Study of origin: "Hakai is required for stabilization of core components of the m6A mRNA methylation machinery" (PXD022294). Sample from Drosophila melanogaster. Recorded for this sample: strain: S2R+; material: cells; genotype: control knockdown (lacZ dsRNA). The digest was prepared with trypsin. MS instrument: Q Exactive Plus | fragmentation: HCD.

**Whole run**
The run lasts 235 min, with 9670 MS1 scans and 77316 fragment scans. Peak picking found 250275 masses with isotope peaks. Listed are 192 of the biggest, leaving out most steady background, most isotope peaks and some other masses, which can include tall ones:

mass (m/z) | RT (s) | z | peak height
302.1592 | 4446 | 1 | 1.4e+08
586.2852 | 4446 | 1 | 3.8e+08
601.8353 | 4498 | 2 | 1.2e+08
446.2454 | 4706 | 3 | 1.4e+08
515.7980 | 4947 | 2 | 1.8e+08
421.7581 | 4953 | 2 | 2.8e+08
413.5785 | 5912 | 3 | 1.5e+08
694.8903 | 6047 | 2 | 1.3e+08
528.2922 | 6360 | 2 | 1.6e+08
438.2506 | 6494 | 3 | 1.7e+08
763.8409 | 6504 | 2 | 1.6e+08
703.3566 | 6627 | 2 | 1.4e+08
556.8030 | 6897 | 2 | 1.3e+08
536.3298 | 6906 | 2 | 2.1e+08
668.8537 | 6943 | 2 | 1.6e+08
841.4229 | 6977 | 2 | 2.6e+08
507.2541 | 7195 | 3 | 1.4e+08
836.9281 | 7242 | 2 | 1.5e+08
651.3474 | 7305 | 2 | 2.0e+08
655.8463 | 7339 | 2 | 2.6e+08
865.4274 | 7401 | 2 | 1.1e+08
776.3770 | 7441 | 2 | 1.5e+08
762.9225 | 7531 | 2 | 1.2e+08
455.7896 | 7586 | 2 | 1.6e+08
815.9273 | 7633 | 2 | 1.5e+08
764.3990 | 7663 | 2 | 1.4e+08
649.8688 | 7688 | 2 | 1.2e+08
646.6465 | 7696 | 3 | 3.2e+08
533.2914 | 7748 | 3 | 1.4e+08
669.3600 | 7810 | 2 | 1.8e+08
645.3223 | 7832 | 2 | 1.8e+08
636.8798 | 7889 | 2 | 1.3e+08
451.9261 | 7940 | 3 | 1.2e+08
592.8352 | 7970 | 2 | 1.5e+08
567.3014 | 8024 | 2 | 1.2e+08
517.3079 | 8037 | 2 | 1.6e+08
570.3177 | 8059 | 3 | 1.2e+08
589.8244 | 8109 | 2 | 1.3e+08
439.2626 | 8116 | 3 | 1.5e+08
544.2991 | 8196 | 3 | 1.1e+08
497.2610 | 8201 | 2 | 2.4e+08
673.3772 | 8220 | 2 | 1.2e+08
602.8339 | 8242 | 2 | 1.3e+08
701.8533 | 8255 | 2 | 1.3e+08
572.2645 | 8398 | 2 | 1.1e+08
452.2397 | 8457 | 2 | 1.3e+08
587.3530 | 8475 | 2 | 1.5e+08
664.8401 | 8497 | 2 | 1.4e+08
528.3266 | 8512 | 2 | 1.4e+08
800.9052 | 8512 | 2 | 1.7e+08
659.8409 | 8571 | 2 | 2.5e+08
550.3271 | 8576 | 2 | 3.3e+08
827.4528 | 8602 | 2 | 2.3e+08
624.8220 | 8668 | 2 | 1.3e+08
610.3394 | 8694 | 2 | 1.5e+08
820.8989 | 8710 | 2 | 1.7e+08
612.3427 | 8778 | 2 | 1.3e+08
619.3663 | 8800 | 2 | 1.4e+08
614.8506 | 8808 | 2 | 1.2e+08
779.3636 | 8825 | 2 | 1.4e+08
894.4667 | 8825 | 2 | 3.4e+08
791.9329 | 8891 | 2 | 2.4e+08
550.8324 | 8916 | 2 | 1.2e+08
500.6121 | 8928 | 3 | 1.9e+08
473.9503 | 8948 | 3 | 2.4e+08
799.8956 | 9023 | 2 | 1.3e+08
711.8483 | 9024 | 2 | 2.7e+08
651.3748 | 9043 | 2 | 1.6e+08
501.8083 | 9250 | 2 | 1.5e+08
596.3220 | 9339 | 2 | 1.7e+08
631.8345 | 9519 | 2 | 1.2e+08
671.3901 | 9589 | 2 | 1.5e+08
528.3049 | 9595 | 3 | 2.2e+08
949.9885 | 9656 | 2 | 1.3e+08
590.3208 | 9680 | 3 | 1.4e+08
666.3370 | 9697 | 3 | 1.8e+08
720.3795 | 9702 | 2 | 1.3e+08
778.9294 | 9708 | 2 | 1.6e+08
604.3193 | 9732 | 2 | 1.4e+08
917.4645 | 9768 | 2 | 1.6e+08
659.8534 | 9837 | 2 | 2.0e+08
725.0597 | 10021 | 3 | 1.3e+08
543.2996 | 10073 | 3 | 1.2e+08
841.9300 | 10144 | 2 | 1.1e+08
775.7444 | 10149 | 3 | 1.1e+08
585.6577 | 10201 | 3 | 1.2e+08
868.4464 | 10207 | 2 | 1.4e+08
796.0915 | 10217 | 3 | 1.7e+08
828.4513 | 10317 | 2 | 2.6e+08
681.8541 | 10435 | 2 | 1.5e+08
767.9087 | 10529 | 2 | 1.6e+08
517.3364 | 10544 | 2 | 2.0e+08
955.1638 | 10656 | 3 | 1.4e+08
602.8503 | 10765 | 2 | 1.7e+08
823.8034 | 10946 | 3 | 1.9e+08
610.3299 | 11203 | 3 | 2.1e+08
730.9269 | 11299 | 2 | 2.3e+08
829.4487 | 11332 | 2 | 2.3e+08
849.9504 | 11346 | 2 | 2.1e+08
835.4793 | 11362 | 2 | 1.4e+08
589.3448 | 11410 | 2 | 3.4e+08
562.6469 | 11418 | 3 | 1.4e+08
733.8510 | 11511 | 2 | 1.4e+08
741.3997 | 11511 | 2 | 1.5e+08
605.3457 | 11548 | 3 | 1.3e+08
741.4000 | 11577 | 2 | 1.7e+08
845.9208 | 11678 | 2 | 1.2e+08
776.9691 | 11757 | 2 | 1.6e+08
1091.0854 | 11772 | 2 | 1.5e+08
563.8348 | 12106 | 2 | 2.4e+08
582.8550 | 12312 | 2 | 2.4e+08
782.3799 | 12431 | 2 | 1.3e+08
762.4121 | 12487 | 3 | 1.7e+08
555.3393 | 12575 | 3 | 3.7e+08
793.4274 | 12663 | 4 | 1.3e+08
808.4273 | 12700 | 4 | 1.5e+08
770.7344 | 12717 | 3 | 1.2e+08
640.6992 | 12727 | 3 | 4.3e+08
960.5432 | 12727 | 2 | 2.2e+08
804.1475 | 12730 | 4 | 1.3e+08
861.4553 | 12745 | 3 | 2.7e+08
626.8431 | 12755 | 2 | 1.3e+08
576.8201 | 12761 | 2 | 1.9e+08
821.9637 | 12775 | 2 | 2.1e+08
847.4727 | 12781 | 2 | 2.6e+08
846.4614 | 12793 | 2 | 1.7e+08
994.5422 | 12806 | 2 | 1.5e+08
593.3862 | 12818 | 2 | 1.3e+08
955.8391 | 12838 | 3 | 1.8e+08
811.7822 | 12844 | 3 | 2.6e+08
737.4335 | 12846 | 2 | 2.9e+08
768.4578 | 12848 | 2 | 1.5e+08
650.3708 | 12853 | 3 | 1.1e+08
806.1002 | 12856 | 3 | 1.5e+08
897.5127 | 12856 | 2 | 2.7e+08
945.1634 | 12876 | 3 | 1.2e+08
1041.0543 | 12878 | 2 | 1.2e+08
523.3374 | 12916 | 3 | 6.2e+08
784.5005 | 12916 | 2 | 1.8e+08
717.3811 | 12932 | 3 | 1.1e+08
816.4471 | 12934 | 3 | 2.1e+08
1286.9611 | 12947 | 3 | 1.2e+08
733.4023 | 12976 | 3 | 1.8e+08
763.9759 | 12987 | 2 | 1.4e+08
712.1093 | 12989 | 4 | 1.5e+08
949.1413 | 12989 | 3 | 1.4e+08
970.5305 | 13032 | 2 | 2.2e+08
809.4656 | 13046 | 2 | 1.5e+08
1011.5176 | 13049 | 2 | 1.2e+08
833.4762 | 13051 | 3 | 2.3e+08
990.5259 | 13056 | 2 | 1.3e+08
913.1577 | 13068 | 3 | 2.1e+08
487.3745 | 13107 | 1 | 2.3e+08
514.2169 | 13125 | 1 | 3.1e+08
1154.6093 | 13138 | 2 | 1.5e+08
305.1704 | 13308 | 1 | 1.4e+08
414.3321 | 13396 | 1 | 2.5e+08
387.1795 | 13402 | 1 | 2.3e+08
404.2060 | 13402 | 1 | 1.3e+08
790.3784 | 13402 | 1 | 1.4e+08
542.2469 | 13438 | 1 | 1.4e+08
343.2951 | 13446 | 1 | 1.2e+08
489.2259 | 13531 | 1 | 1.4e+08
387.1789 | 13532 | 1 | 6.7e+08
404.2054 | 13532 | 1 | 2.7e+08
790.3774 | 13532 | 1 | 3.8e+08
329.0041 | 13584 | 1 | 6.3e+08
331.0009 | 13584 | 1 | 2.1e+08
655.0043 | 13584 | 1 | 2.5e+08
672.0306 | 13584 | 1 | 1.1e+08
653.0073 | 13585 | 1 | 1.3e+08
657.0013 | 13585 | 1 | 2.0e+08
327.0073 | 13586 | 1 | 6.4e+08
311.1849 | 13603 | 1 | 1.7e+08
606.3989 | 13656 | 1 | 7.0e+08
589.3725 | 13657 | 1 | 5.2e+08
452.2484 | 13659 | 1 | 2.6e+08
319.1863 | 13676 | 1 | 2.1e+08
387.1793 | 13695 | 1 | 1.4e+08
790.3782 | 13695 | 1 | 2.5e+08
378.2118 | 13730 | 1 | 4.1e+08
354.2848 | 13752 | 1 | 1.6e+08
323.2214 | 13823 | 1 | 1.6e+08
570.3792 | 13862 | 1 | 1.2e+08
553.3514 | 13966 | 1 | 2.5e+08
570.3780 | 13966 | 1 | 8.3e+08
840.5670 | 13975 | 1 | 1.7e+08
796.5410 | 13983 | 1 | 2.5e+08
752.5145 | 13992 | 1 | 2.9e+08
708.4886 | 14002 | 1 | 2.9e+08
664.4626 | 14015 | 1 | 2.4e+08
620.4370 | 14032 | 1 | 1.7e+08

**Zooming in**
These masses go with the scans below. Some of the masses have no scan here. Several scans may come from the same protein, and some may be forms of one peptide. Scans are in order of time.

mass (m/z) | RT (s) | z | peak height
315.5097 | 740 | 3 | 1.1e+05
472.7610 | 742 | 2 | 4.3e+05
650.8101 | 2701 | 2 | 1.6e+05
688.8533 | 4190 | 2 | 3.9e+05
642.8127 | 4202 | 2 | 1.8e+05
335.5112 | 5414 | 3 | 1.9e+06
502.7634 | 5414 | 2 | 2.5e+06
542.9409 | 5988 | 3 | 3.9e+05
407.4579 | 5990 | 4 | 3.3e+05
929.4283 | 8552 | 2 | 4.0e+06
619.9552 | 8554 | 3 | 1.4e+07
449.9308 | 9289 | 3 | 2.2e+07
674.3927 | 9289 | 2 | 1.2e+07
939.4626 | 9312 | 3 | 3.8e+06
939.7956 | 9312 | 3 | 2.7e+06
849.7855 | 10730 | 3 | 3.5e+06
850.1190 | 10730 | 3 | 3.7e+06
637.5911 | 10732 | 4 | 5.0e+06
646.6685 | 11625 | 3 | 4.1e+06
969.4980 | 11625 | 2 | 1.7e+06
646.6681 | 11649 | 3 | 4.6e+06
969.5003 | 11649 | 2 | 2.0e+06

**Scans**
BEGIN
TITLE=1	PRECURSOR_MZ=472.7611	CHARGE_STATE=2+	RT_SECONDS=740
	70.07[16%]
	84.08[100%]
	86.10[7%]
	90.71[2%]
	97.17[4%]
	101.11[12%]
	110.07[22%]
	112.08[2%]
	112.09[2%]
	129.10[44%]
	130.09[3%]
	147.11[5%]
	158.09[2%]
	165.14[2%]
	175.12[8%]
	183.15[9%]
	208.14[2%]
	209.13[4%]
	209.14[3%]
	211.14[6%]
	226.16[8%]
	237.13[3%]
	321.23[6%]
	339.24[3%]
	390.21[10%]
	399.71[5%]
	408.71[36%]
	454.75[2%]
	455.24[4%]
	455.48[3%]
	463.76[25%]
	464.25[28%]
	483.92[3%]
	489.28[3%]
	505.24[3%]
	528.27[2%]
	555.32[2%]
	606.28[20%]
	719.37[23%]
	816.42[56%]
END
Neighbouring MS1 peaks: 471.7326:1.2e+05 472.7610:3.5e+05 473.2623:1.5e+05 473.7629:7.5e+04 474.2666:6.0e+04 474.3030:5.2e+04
Best hit: KPLTDSQR (99%)
Protein: Protein argonaute-1 (AGO1, Q32KD4)
Marked peaks: imm. P (70.07), imm. K-NH3 (84.08), imm. L/I (86.10), a1+ (101.11), imm. R-NH3 (112.09), y1-NH3+ (158.09), y1+ (175.12), internal PL-CO (183.15), b2-H2O+ (208.14), b2-NH3+ (209.13), internal PL (211.14), b2+ (226.16), b3-H2O+ (321.23), b3+ (339.24), y3+ (390.21), y7-H2O++ (399.71), y7++ (408.71), parent-H2O++ (463.76), parent-NH3++ (464.25), y4+ (505.24), b5+ (555.32), y5+ (606.28), y6+ (719.37), y7+ (816.42)

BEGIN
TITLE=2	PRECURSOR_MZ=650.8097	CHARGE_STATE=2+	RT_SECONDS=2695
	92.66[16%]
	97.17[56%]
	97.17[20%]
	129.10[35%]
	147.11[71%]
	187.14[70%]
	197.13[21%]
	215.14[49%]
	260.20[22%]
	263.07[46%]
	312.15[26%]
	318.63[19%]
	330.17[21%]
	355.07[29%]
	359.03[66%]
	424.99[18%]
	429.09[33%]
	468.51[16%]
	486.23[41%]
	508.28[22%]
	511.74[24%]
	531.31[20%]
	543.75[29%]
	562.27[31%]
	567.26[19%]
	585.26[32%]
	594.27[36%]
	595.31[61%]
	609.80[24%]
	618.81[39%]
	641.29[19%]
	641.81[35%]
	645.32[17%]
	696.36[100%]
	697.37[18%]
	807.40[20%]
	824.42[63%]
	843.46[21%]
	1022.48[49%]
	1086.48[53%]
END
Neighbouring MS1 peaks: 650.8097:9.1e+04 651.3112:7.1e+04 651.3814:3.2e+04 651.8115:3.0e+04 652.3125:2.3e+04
Best hit: LTDM(ox)QTSTM(ox)IK (99%)
Protein: Protein argonaute-1 (AGO1, Q32KD4)
Marked peaks: y1-H2O+ (129.10), y1+ (147.11), a2+ (187.14), b2-H2O+ (197.13), b2+ (215.14), y2+ (260.20), internal DM(ox) (263.07), b3-H2O+ (312.15), b3+ (330.17), y8++ (486.23), y4+ (508.28), y9-CH4SO++ (511.74), y5-CH4SO+ (531.31), y9++ (543.75), y10-CH4SO++ (562.27), y10-H2O++ (585.26), y10++ (594.27), y5+ (595.31), parent-CH4SO++ (618.81), parent-H2O++ (641.81), y6+ (696.36), y7-NH3+ (807.40), y7+ (824.42), y9-CH4SO+ (1022.48), y9+ (1086.48)

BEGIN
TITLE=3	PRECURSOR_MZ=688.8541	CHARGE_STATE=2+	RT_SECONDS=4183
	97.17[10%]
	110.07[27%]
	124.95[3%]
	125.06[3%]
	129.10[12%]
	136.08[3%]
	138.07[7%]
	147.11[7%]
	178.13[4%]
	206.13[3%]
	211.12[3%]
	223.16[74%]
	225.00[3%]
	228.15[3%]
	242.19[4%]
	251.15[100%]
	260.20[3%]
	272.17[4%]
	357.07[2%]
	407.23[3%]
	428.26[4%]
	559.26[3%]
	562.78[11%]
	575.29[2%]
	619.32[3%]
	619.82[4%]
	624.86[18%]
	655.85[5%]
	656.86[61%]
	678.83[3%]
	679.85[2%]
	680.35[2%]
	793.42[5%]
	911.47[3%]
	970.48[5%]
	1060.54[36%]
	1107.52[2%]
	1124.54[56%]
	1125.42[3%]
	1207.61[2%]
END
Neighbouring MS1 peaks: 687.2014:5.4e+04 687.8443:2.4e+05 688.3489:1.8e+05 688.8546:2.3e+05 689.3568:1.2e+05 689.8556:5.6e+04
Best hit: HLPSM(ox)TYTPVGR via the M+2 peak (30%); anything else (70%)
Protein: Protein argonaute-1 (AGO1, Q32KD4), if the peptide is right
Marked peaks: imm. H (110.07), imm. Y (136.08), a2+ (223.16), b2+ (251.15), y4+ (428.26), y10++ (562.78), y11++ (619.32), y11++ iso1 (619.82), parent-CH4SO++ (655.85), y7+ (793.42), y10-CH4SO+ (1060.54), y10-NH3+ (1107.52), y10+ (1124.54)

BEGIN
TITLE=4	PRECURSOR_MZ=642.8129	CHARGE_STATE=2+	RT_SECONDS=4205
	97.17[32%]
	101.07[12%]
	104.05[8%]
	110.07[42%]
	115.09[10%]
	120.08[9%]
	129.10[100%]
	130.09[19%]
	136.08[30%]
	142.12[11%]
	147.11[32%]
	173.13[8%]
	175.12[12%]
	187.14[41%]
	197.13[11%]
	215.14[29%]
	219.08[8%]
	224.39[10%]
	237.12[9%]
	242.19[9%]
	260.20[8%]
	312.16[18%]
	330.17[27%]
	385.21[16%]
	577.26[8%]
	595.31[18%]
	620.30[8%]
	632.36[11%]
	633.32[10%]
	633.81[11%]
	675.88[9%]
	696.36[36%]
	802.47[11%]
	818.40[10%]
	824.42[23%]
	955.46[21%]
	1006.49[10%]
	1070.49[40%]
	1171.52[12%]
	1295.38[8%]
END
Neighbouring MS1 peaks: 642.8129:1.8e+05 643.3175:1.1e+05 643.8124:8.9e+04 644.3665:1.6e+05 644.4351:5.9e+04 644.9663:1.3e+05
Against scan 2, the neutral mass is about 15.99 Da lighter. Recurring here: scan 2's b2+, b3+, y1+, y2+, y5+, y6+ and y7+. Moved by the same mass: that scan's y9+ to 1070.49.
Best hit: LTDMQTSTM(ox)IK (99%)
Protein: Protein argonaute-1 (AGO1, Q32KD4)
Marked peaks: imm. Q (101.07), imm. M (104.05), y1-H2O+ (129.10), y1-NH3+ (130.09), y1+ (147.11), a2+ (187.14), b2-H2O+ (197.13), b2+ (215.14), y2-H2O+ (242.19), y2+ (260.20), b3-H2O+ (312.16), b3+ (330.17), y10-H2O++ (577.26), y5+ (595.31), y6-CH4SO+ (632.36), parent-H2O++ (633.81), y6+ (696.36), y7+ (824.42), y8+ (955.46), y9-CH4SO+ (1006.49), y9+ (1070.49), y10+ (1171.52)

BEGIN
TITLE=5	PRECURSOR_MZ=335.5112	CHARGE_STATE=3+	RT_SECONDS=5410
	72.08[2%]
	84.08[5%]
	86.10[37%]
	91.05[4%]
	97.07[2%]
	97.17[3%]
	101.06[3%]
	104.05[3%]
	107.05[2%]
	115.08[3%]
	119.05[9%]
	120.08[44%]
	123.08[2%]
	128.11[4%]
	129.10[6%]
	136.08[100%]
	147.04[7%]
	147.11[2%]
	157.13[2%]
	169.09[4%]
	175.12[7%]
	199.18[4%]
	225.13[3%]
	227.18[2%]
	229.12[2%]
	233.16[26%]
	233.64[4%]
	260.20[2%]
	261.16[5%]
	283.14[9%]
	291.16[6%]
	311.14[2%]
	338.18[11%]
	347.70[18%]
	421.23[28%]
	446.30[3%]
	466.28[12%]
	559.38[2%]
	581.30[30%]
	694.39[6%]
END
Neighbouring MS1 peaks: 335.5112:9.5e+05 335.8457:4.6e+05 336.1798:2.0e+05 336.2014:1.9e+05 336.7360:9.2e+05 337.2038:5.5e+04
Best hit: YFLDKYR (99%)
Protein: Protein argonaute-1 (AGO1, Q32KD4)
Marked peaks: imm. K-NH3 (84.08), imm. L/I (86.10), imm. F (120.08), imm. Y (136.08), y1+ (175.12), y3-NH3++ (225.13), internal LD (229.12), internal FL-CO (233.16), y3++ (233.64), internal FL (261.16), a2+ (283.14), y4++ (291.16), b2+ (311.14), y2+ (338.18), y5++ (347.70), y6++ (421.23), y3+ (466.28), y4+ (581.30), y5+ (694.39)

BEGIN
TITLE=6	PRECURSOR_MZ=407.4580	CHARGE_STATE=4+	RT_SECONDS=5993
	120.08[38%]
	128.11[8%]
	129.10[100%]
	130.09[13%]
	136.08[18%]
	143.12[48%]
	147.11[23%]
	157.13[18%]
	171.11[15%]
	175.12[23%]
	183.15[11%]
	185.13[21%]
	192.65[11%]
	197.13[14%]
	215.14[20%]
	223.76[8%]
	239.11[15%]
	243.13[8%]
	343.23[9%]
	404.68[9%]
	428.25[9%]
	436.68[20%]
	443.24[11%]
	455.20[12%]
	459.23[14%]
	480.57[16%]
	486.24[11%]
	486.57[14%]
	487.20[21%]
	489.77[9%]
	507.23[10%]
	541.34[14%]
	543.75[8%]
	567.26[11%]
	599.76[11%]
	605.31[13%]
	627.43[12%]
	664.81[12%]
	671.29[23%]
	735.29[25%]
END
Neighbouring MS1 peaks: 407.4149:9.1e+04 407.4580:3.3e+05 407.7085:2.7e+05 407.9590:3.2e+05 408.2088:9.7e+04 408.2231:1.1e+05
Best hit: GLKIEITHC(nem)GQM(ox)R (99%)
Protein: Protein argonaute-1 (AGO1, Q32KD4)
Marked peaks: a2+ (143.12), b2+ (171.11), y1+ (175.12), y6-CH4SO++ (404.68), y6++ (436.68), y4-CH4SO+ (443.24), y7-CH4SO++ (455.20), y11+++ (486.24), y11+++ iso1 (486.57), y7++ (487.20), y4+ (507.23), b5+ (541.34), y8++ (543.75), y10++ (664.81), y5-CH4SO+ (671.29), y5+ (735.29)

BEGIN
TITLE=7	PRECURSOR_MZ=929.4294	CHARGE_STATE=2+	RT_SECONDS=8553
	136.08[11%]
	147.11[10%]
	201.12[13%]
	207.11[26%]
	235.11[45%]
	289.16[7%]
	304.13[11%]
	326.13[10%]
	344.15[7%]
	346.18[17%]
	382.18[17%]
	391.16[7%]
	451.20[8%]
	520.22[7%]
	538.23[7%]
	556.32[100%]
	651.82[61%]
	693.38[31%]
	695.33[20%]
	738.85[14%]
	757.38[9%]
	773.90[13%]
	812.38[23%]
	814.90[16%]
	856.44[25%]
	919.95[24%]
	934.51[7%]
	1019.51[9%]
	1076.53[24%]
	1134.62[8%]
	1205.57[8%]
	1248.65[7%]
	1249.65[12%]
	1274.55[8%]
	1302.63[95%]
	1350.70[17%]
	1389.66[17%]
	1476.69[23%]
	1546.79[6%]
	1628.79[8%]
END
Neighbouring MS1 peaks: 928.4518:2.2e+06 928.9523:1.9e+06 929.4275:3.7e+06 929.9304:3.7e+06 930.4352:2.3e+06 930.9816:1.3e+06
Best hit: SFFSSPEGYYHPLGGGR (99%)
Protein: Protein argonaute-1 (AGO1, Q32KD4)
Marked peaks: imm. Y (136.08), a2+ (207.11), b2+ (235.11), y3+ (289.16), y4+ (346.18), b3+ (382.18), b4-H2O+ (451.20), b5-H2O+ (538.23), y6+ (556.32), y12++ (651.82), y7+ (693.38), y13++ (695.33), y14++ (738.85), y15++ (812.38), y8+ (856.44), y9+ (1019.51), y10+ (1076.53), y11+ (1205.57), y12+ (1302.63), y13+ (1389.66), y14+ (1476.69)

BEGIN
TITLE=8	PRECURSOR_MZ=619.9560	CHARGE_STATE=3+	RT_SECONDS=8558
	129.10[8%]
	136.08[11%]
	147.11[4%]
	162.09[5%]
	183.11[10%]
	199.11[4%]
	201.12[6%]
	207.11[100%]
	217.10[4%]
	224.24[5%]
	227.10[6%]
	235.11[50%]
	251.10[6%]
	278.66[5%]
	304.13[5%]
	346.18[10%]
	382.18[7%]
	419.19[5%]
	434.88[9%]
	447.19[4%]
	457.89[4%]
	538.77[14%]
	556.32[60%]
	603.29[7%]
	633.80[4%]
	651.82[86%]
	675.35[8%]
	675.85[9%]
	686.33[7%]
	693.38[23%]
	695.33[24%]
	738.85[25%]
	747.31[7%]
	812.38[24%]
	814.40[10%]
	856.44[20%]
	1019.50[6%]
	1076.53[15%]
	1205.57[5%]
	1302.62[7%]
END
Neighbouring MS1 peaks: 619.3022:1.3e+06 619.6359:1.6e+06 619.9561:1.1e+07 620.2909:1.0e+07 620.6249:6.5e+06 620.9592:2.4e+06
The same neutral mass as scan 7, in a different charge state and at about the same time. The peaks in common include scan 7's y9+, y10+, y11+, y12+, y12++, y13++, y14++ and y15++.
Best hit: SFFSSPEGYYHPLGGGR (99%)
Protein: Protein argonaute-1 (AGO1, Q32KD4)
Marked peaks: imm. Y (136.08), internal PE-CO (199.11), a2+ (207.11), b2-H2O+ (217.10), internal PE (227.10), b2+ (235.11), y6++ (278.66), y4+ (346.18), b3+ (382.18), internal FSSP (419.19), internal PEGY (447.19), y10++ (538.77), y6+ (556.32), y11++ (603.29), y12++ (651.82), y13-H2O++ (686.33), y7+ (693.38), y13++ (695.33), y14++ (738.85), internal PEGYYH (747.31), y15++ (812.38), y8+ (856.44), y9+ (1019.50), y10+ (1076.53), y11+ (1205.57), y12+ (1302.62)

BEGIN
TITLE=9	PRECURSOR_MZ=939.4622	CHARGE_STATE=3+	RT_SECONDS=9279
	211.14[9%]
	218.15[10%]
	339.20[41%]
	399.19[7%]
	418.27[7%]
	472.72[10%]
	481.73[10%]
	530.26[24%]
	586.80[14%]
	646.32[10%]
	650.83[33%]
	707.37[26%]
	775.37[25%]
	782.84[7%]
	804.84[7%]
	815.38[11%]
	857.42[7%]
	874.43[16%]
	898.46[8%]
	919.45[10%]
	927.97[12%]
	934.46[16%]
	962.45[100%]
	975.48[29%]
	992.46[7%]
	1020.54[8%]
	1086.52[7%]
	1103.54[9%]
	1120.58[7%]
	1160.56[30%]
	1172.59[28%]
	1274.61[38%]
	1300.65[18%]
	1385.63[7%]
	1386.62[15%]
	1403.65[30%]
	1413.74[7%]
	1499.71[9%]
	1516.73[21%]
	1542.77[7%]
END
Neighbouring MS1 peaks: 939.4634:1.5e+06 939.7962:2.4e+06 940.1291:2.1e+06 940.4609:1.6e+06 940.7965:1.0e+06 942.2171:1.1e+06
Best hit: RPAQM(ox)QSFPLQLENGQTVEC(nem)TVAK (99%)
Protein: Protein argonaute-1 (AGO1, Q32KD4)
Marked peaks: internal PL (211.14), y2+ (218.15), internal PLQ (339.20), b7-H2O++ (399.19), y4+ (418.27), b8-H2O++ (472.72), b8++ (481.73), b9++ (530.26), b10++ (586.80), y5+ (646.32), b11++ (650.83), b12++ (707.37), y6+ (775.37), b7+ (815.38), b15++ (857.42), y7+ (874.43), b8-CH4SO+ (898.46), y16-NH3++ (919.45), y16++ (927.97), a8+ (934.46), b8+ (962.45), y8+ (975.48), y9-NH3+ (1086.52), y9+ (1103.54), y10+ (1160.56), b10+ (1172.59), y11+ (1274.61), b11+ (1300.65), y12-H2O+ (1385.63), y12-NH3+ (1386.62), y12+ (1403.65), b12+ (1413.74), y13-NH3+ (1499.71), y13+ (1516.73), b13+ (1542.77)

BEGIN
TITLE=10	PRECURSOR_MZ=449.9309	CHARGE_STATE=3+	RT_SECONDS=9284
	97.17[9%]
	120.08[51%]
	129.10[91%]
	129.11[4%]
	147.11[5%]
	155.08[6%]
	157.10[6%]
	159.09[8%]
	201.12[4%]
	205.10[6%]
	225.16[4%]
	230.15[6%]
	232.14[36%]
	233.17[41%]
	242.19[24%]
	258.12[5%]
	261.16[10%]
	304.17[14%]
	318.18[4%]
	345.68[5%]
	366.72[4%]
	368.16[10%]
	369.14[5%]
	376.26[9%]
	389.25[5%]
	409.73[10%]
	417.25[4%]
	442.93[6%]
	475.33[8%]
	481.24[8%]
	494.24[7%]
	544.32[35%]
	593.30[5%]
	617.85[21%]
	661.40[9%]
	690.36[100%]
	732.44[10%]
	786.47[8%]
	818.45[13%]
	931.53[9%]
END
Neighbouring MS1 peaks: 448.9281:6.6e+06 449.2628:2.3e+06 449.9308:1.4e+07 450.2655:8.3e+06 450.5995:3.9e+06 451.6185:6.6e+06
Best hit: IFGVLKPVFDGR (99%)
Protein: Protein argonaute-1 (AGO1, Q32KD4)
Marked peaks: imm. F (120.08), internal GV-CO (129.10), internal GV (157.10), internal FG (205.10), y2+ (232.14), a2+ (233.17), internal LK (242.19), b2+ (261.16), internal FGV (304.17), b3+ (318.18), y6++ (345.68), a4+ (389.25), y7++ (409.73), b4+ (417.25), y4+ (494.24), y10++ (544.32), y5+ (593.30), y11++ (617.85), y6+ (690.36), y7+ (818.45), y8+ (931.53)

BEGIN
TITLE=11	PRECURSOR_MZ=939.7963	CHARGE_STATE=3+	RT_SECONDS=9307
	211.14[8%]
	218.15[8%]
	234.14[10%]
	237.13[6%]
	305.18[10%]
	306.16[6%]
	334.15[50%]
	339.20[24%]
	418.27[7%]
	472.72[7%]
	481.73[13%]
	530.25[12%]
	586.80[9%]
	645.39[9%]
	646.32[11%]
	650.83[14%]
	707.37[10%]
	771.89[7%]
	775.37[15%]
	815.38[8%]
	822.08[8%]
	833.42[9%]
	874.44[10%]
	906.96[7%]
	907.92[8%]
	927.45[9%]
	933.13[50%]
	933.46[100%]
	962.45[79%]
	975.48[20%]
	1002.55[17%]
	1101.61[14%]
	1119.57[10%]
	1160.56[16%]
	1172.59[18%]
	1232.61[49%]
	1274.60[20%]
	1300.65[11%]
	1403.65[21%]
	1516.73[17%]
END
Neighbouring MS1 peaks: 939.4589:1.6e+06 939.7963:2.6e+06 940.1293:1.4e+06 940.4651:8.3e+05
Best hit: RPAQM(ox)QSFPLQLENGQTVEC(nem)TVAK via the M+1 peak (98%)
Protein: Protein argonaute-1 (AGO1, Q32KD4)
Marked peaks: internal PL (211.14), y2+ (218.15), b2-NH3+ (237.13), internal PLQ (339.20), y4+ (418.27), b8-H2O++ (472.72), b8++ (481.73), b9++ (530.25), b10++ (586.80), y5+ (646.32), b11++ (650.83), b12++ (707.37), b13++ (771.89), y6+ (775.37), b7+ (815.38), y7+ (874.44), parent-H2O+++ (933.46), b8+ (962.45), y8+ (975.48), y10+ (1160.56), b10+ (1172.59), y11+ (1274.60), b11+ (1300.65), y12+ (1403.65), y13+ (1516.73)

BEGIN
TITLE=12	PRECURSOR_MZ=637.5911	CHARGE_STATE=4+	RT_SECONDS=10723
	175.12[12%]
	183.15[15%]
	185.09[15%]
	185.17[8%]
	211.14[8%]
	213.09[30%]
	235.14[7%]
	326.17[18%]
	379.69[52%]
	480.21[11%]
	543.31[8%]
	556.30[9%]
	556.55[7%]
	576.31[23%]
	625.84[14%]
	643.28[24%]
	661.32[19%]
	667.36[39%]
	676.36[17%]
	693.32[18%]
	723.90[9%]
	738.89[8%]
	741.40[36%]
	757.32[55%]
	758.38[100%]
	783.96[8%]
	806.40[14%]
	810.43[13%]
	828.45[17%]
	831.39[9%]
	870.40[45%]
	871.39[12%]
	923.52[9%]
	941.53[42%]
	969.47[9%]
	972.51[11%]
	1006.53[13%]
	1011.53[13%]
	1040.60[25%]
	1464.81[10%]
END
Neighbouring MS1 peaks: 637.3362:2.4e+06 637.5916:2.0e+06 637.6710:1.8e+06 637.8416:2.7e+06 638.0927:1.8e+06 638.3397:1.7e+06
Best hit: DPLPIGNERLELEVTLPGEGKDR (90%)
Protein: Protein argonaute-1 (AGO1, Q32KD4)
Marked peaks: y1+ (175.12), a2+ (185.09), b2+ (213.09), b3+ (326.17), y7++ (379.69), y20++++ (556.30), y20++++ iso1 (556.55), y6+ (661.32), b13++ (738.89), y20+++ (741.40), y7+ (758.38), y9+ (972.51), y18++ (1006.53)
Probable co-eluting peptide: GIDIKDVSLVINYDM(ox)AK [z=3] - y4+ (480.21), y5+ (643.28), y6+ (757.32), b8+ (828.45), y7+ (870.40), b9+ (941.53), y8+ (969.47), b10+ (1040.60)

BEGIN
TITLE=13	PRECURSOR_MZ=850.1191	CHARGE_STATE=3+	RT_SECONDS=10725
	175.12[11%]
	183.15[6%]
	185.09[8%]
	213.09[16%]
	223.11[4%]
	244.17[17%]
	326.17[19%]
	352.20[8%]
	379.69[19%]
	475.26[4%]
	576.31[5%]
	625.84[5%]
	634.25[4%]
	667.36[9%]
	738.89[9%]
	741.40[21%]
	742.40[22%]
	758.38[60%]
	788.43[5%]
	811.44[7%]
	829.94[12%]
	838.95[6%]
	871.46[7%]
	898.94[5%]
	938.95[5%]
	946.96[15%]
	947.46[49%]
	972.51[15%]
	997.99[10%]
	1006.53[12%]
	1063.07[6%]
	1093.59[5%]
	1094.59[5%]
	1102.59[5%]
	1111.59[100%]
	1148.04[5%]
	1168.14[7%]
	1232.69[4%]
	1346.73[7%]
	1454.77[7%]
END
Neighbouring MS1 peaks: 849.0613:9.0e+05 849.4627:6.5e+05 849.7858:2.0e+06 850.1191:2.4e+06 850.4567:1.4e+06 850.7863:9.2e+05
Best hit: DPLPIGNERLELEVTLPGEGKDR via the M+1 peak (90%)
Protein: Protein argonaute-1 (AGO1, Q32KD4)
Marked peaks: y1+ (175.12), a2+ (185.09), b2+ (213.09), b3+ (326.17), y7++ (379.69), y4+ (475.26), b13++ (738.89), y20+++ (741.40), y7+ (758.38), b14++ (788.43), y22+++ (811.44), b15-H2O++ (829.94), b15++ (838.95), y8+ (871.46), y9+ (972.51), y18++ (1006.53), y19++ (1063.07), y20-H2O++ (1102.59), y20++ (1111.59), y21++ (1168.14)

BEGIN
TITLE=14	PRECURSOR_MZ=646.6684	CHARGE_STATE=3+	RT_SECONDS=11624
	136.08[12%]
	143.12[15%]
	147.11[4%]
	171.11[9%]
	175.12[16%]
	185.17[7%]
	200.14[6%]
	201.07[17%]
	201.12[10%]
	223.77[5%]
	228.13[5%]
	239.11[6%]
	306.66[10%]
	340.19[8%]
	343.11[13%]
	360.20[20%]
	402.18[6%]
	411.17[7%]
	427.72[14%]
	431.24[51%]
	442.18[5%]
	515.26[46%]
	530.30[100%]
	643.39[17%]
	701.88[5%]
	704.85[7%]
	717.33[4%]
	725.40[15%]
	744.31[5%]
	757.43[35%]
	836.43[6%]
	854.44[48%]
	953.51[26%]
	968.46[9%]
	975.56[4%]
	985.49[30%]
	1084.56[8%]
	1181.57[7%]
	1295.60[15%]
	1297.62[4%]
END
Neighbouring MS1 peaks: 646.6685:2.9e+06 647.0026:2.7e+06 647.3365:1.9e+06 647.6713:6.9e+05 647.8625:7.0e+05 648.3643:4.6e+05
Best hit: HTYLPLEVC(nem)NIVAGQR (99%)
Protein: Protein argonaute-1 (AGO1, Q32KD4)
Marked peaks: imm. Y (136.08), internal VA-CO (143.12), internal VA (171.11), y1+ (175.12), internal NI-CO (200.14), internal NI (228.13), b2+ (239.11), b5++ (306.66), internal PLE (340.19), internal C(nem)N (343.11), y3+ (360.20), b3+ (402.18), b7++ (427.72), y4+ (431.24), internal VC(nem)N (442.18), b4+ (515.26), y5+ (530.30), y6+ (643.39), b11++ (704.85), b6+ (725.40), y7+ (757.43), b7-H2O+ (836.43), b7+ (854.44), b8+ (953.51), y8-NH3+ (968.46), y8+ (985.49), y9+ (1084.56), b9+ (1181.57), b10+ (1295.60)

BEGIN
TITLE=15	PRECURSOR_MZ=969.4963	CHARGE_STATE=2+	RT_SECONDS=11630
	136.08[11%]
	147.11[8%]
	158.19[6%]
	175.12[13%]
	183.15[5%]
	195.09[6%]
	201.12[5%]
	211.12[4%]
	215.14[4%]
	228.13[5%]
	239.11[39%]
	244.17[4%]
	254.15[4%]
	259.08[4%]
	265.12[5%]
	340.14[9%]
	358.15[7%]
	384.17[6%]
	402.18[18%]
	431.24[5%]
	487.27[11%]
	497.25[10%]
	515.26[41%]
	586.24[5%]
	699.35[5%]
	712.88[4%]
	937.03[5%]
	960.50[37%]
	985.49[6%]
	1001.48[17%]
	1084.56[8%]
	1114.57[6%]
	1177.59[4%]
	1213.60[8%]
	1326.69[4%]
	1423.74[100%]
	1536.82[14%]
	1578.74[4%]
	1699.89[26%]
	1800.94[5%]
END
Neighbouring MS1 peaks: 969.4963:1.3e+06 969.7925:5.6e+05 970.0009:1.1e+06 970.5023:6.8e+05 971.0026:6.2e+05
The same neutral mass as scan 14, at another charge and at about the same time. Recurring here: that scan's b2+, b3+, b4+, y1+, y4+, y8+ and y9+.
Best hit: HTYLPLEVC(nem)NIVAGQR (99%)
Protein: Protein argonaute-1 (AGO1, Q32KD4)
Marked peaks: imm. Y (136.08), y1+ (175.12), a2+ (211.12), internal NI (228.13), b2+ (239.11), internal TY (265.12), b3-H2O+ (384.17), b3+ (402.18), y4+ (431.24), a4+ (487.27), b4-H2O+ (497.25), b4+ (515.26), parent-H2O++ (960.50), y8+ (985.49), y9+ (1084.56), y10+ (1213.60), y11+ (1326.69), y12+ (1423.74), y13+ (1536.82), y14+ (1699.89), y15+ (1800.94)

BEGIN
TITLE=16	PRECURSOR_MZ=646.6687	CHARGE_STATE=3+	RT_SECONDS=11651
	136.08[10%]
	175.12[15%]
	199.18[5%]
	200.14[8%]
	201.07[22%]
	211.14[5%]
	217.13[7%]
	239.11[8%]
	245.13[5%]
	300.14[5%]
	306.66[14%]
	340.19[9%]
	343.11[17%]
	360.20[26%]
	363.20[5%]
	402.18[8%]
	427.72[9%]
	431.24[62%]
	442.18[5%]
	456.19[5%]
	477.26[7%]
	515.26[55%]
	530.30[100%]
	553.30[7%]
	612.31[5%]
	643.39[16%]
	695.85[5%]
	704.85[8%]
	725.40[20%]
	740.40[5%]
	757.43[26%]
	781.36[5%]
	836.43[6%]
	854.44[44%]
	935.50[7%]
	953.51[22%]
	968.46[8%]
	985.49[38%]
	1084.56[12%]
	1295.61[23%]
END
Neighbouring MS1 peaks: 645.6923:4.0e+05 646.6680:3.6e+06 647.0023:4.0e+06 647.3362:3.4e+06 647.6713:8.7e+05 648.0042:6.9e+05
Same precursor as scan 14 and at about the same time. Recurring here: that scan's y1+, y3+, y4+, y5+, y6+, y7+, y8+ and y9+.
Best hit: HTYLPLEVC(nem)NIVAGQR (99%)
Protein: Protein argonaute-1 (AGO1, Q32KD4)
Marked peaks: imm. Y (136.08), y1+ (175.12), internal LP (211.14), b2+ (239.11), b5++ (306.66), internal PLE (340.19), internal C(nem)N (343.11), y3+ (360.20), b6++ (363.20), b3+ (402.18), b7++ (427.72), y4+ (431.24), internal VC(nem)N (442.18), internal C(nem)NI (456.19), b8++ (477.26), b4+ (515.26), y5+ (530.30), b5+ (612.31), y6+ (643.39), b11-H2O++ (695.85), b11++ (704.85), b6+ (725.40), y7-NH3+ (740.40), y7+ (757.43), internal PLEVC(nem)N (781.36), b7-H2O+ (836.43), b7+ (854.44), b8-H2O+ (935.50), b8+ (953.51), y8-NH3+ (968.46), y8+ (985.49), y9+ (1084.56), b10+ (1295.61)

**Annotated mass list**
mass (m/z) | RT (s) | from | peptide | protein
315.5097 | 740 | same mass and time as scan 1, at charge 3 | KPLTDSQR | AGO1
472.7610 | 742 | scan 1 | KPLTDSQR | AGO1
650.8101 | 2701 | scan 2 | LTDM(ox)QTSTM(ox)IK | AGO1
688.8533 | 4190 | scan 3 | HLPSM(ox)TYTPVGR via the M+2 peak (only a guess) | AGO1, if the peptide is right
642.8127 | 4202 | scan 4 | LTDMQTSTM(ox)IK | AGO1
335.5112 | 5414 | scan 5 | YFLDKYR | AGO1
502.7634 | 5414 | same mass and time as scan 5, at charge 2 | YFLDKYR | AGO1
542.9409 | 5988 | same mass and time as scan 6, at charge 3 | GLKIEITHC(nem)GQM(ox)R | AGO1
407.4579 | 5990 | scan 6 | GLKIEITHC(nem)GQM(ox)R | AGO1
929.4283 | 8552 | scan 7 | SFFSSPEGYYHPLGGGR | AGO1
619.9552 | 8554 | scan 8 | SFFSSPEGYYHPLGGGR | AGO1
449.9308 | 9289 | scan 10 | IFGVLKPVFDGR | AGO1
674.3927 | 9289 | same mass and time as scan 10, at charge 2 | IFGVLKPVFDGR | AGO1
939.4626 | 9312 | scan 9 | RPAQM(ox)QSFPLQLENGQTVEC(nem)TVAK | AGO1
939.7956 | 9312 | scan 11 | RPAQM(ox)QSFPLQLENGQTVEC(nem)TVAK via the M+1 peak | AGO1
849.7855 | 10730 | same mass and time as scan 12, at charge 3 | DPLPIGNERLELEVTLPGEGKDR | AGO1
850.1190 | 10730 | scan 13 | DPLPIGNERLELEVTLPGEGKDR via the M+1 peak | AGO1
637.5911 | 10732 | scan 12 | DPLPIGNERLELEVTLPGEGKDR | AGO1
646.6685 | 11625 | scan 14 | HTYLPLEVC(nem)NIVAGQR | AGO1
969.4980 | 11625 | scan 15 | HTYLPLEVC(nem)NIVAGQR | AGO1
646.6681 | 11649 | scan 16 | HTYLPLEVC(nem)NIVAGQR | AGO1
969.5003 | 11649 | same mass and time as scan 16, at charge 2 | HTYLPLEVC(nem)NIVAGQR | AGO1

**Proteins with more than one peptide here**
- Scans 1, 2, 4, 5, 6, 7, 8, 9, 10, 11, 12, 13, 14, 15 and 16: 9 peptides of Protein argonaute-1 (AGO1, Q32KD4). These scans cover residues 195-206, 213-235, 289-305, 357-364, 373-385, 396-426, 445-460 and 465-475 of its 984 residues. Scan 3 may belong here too.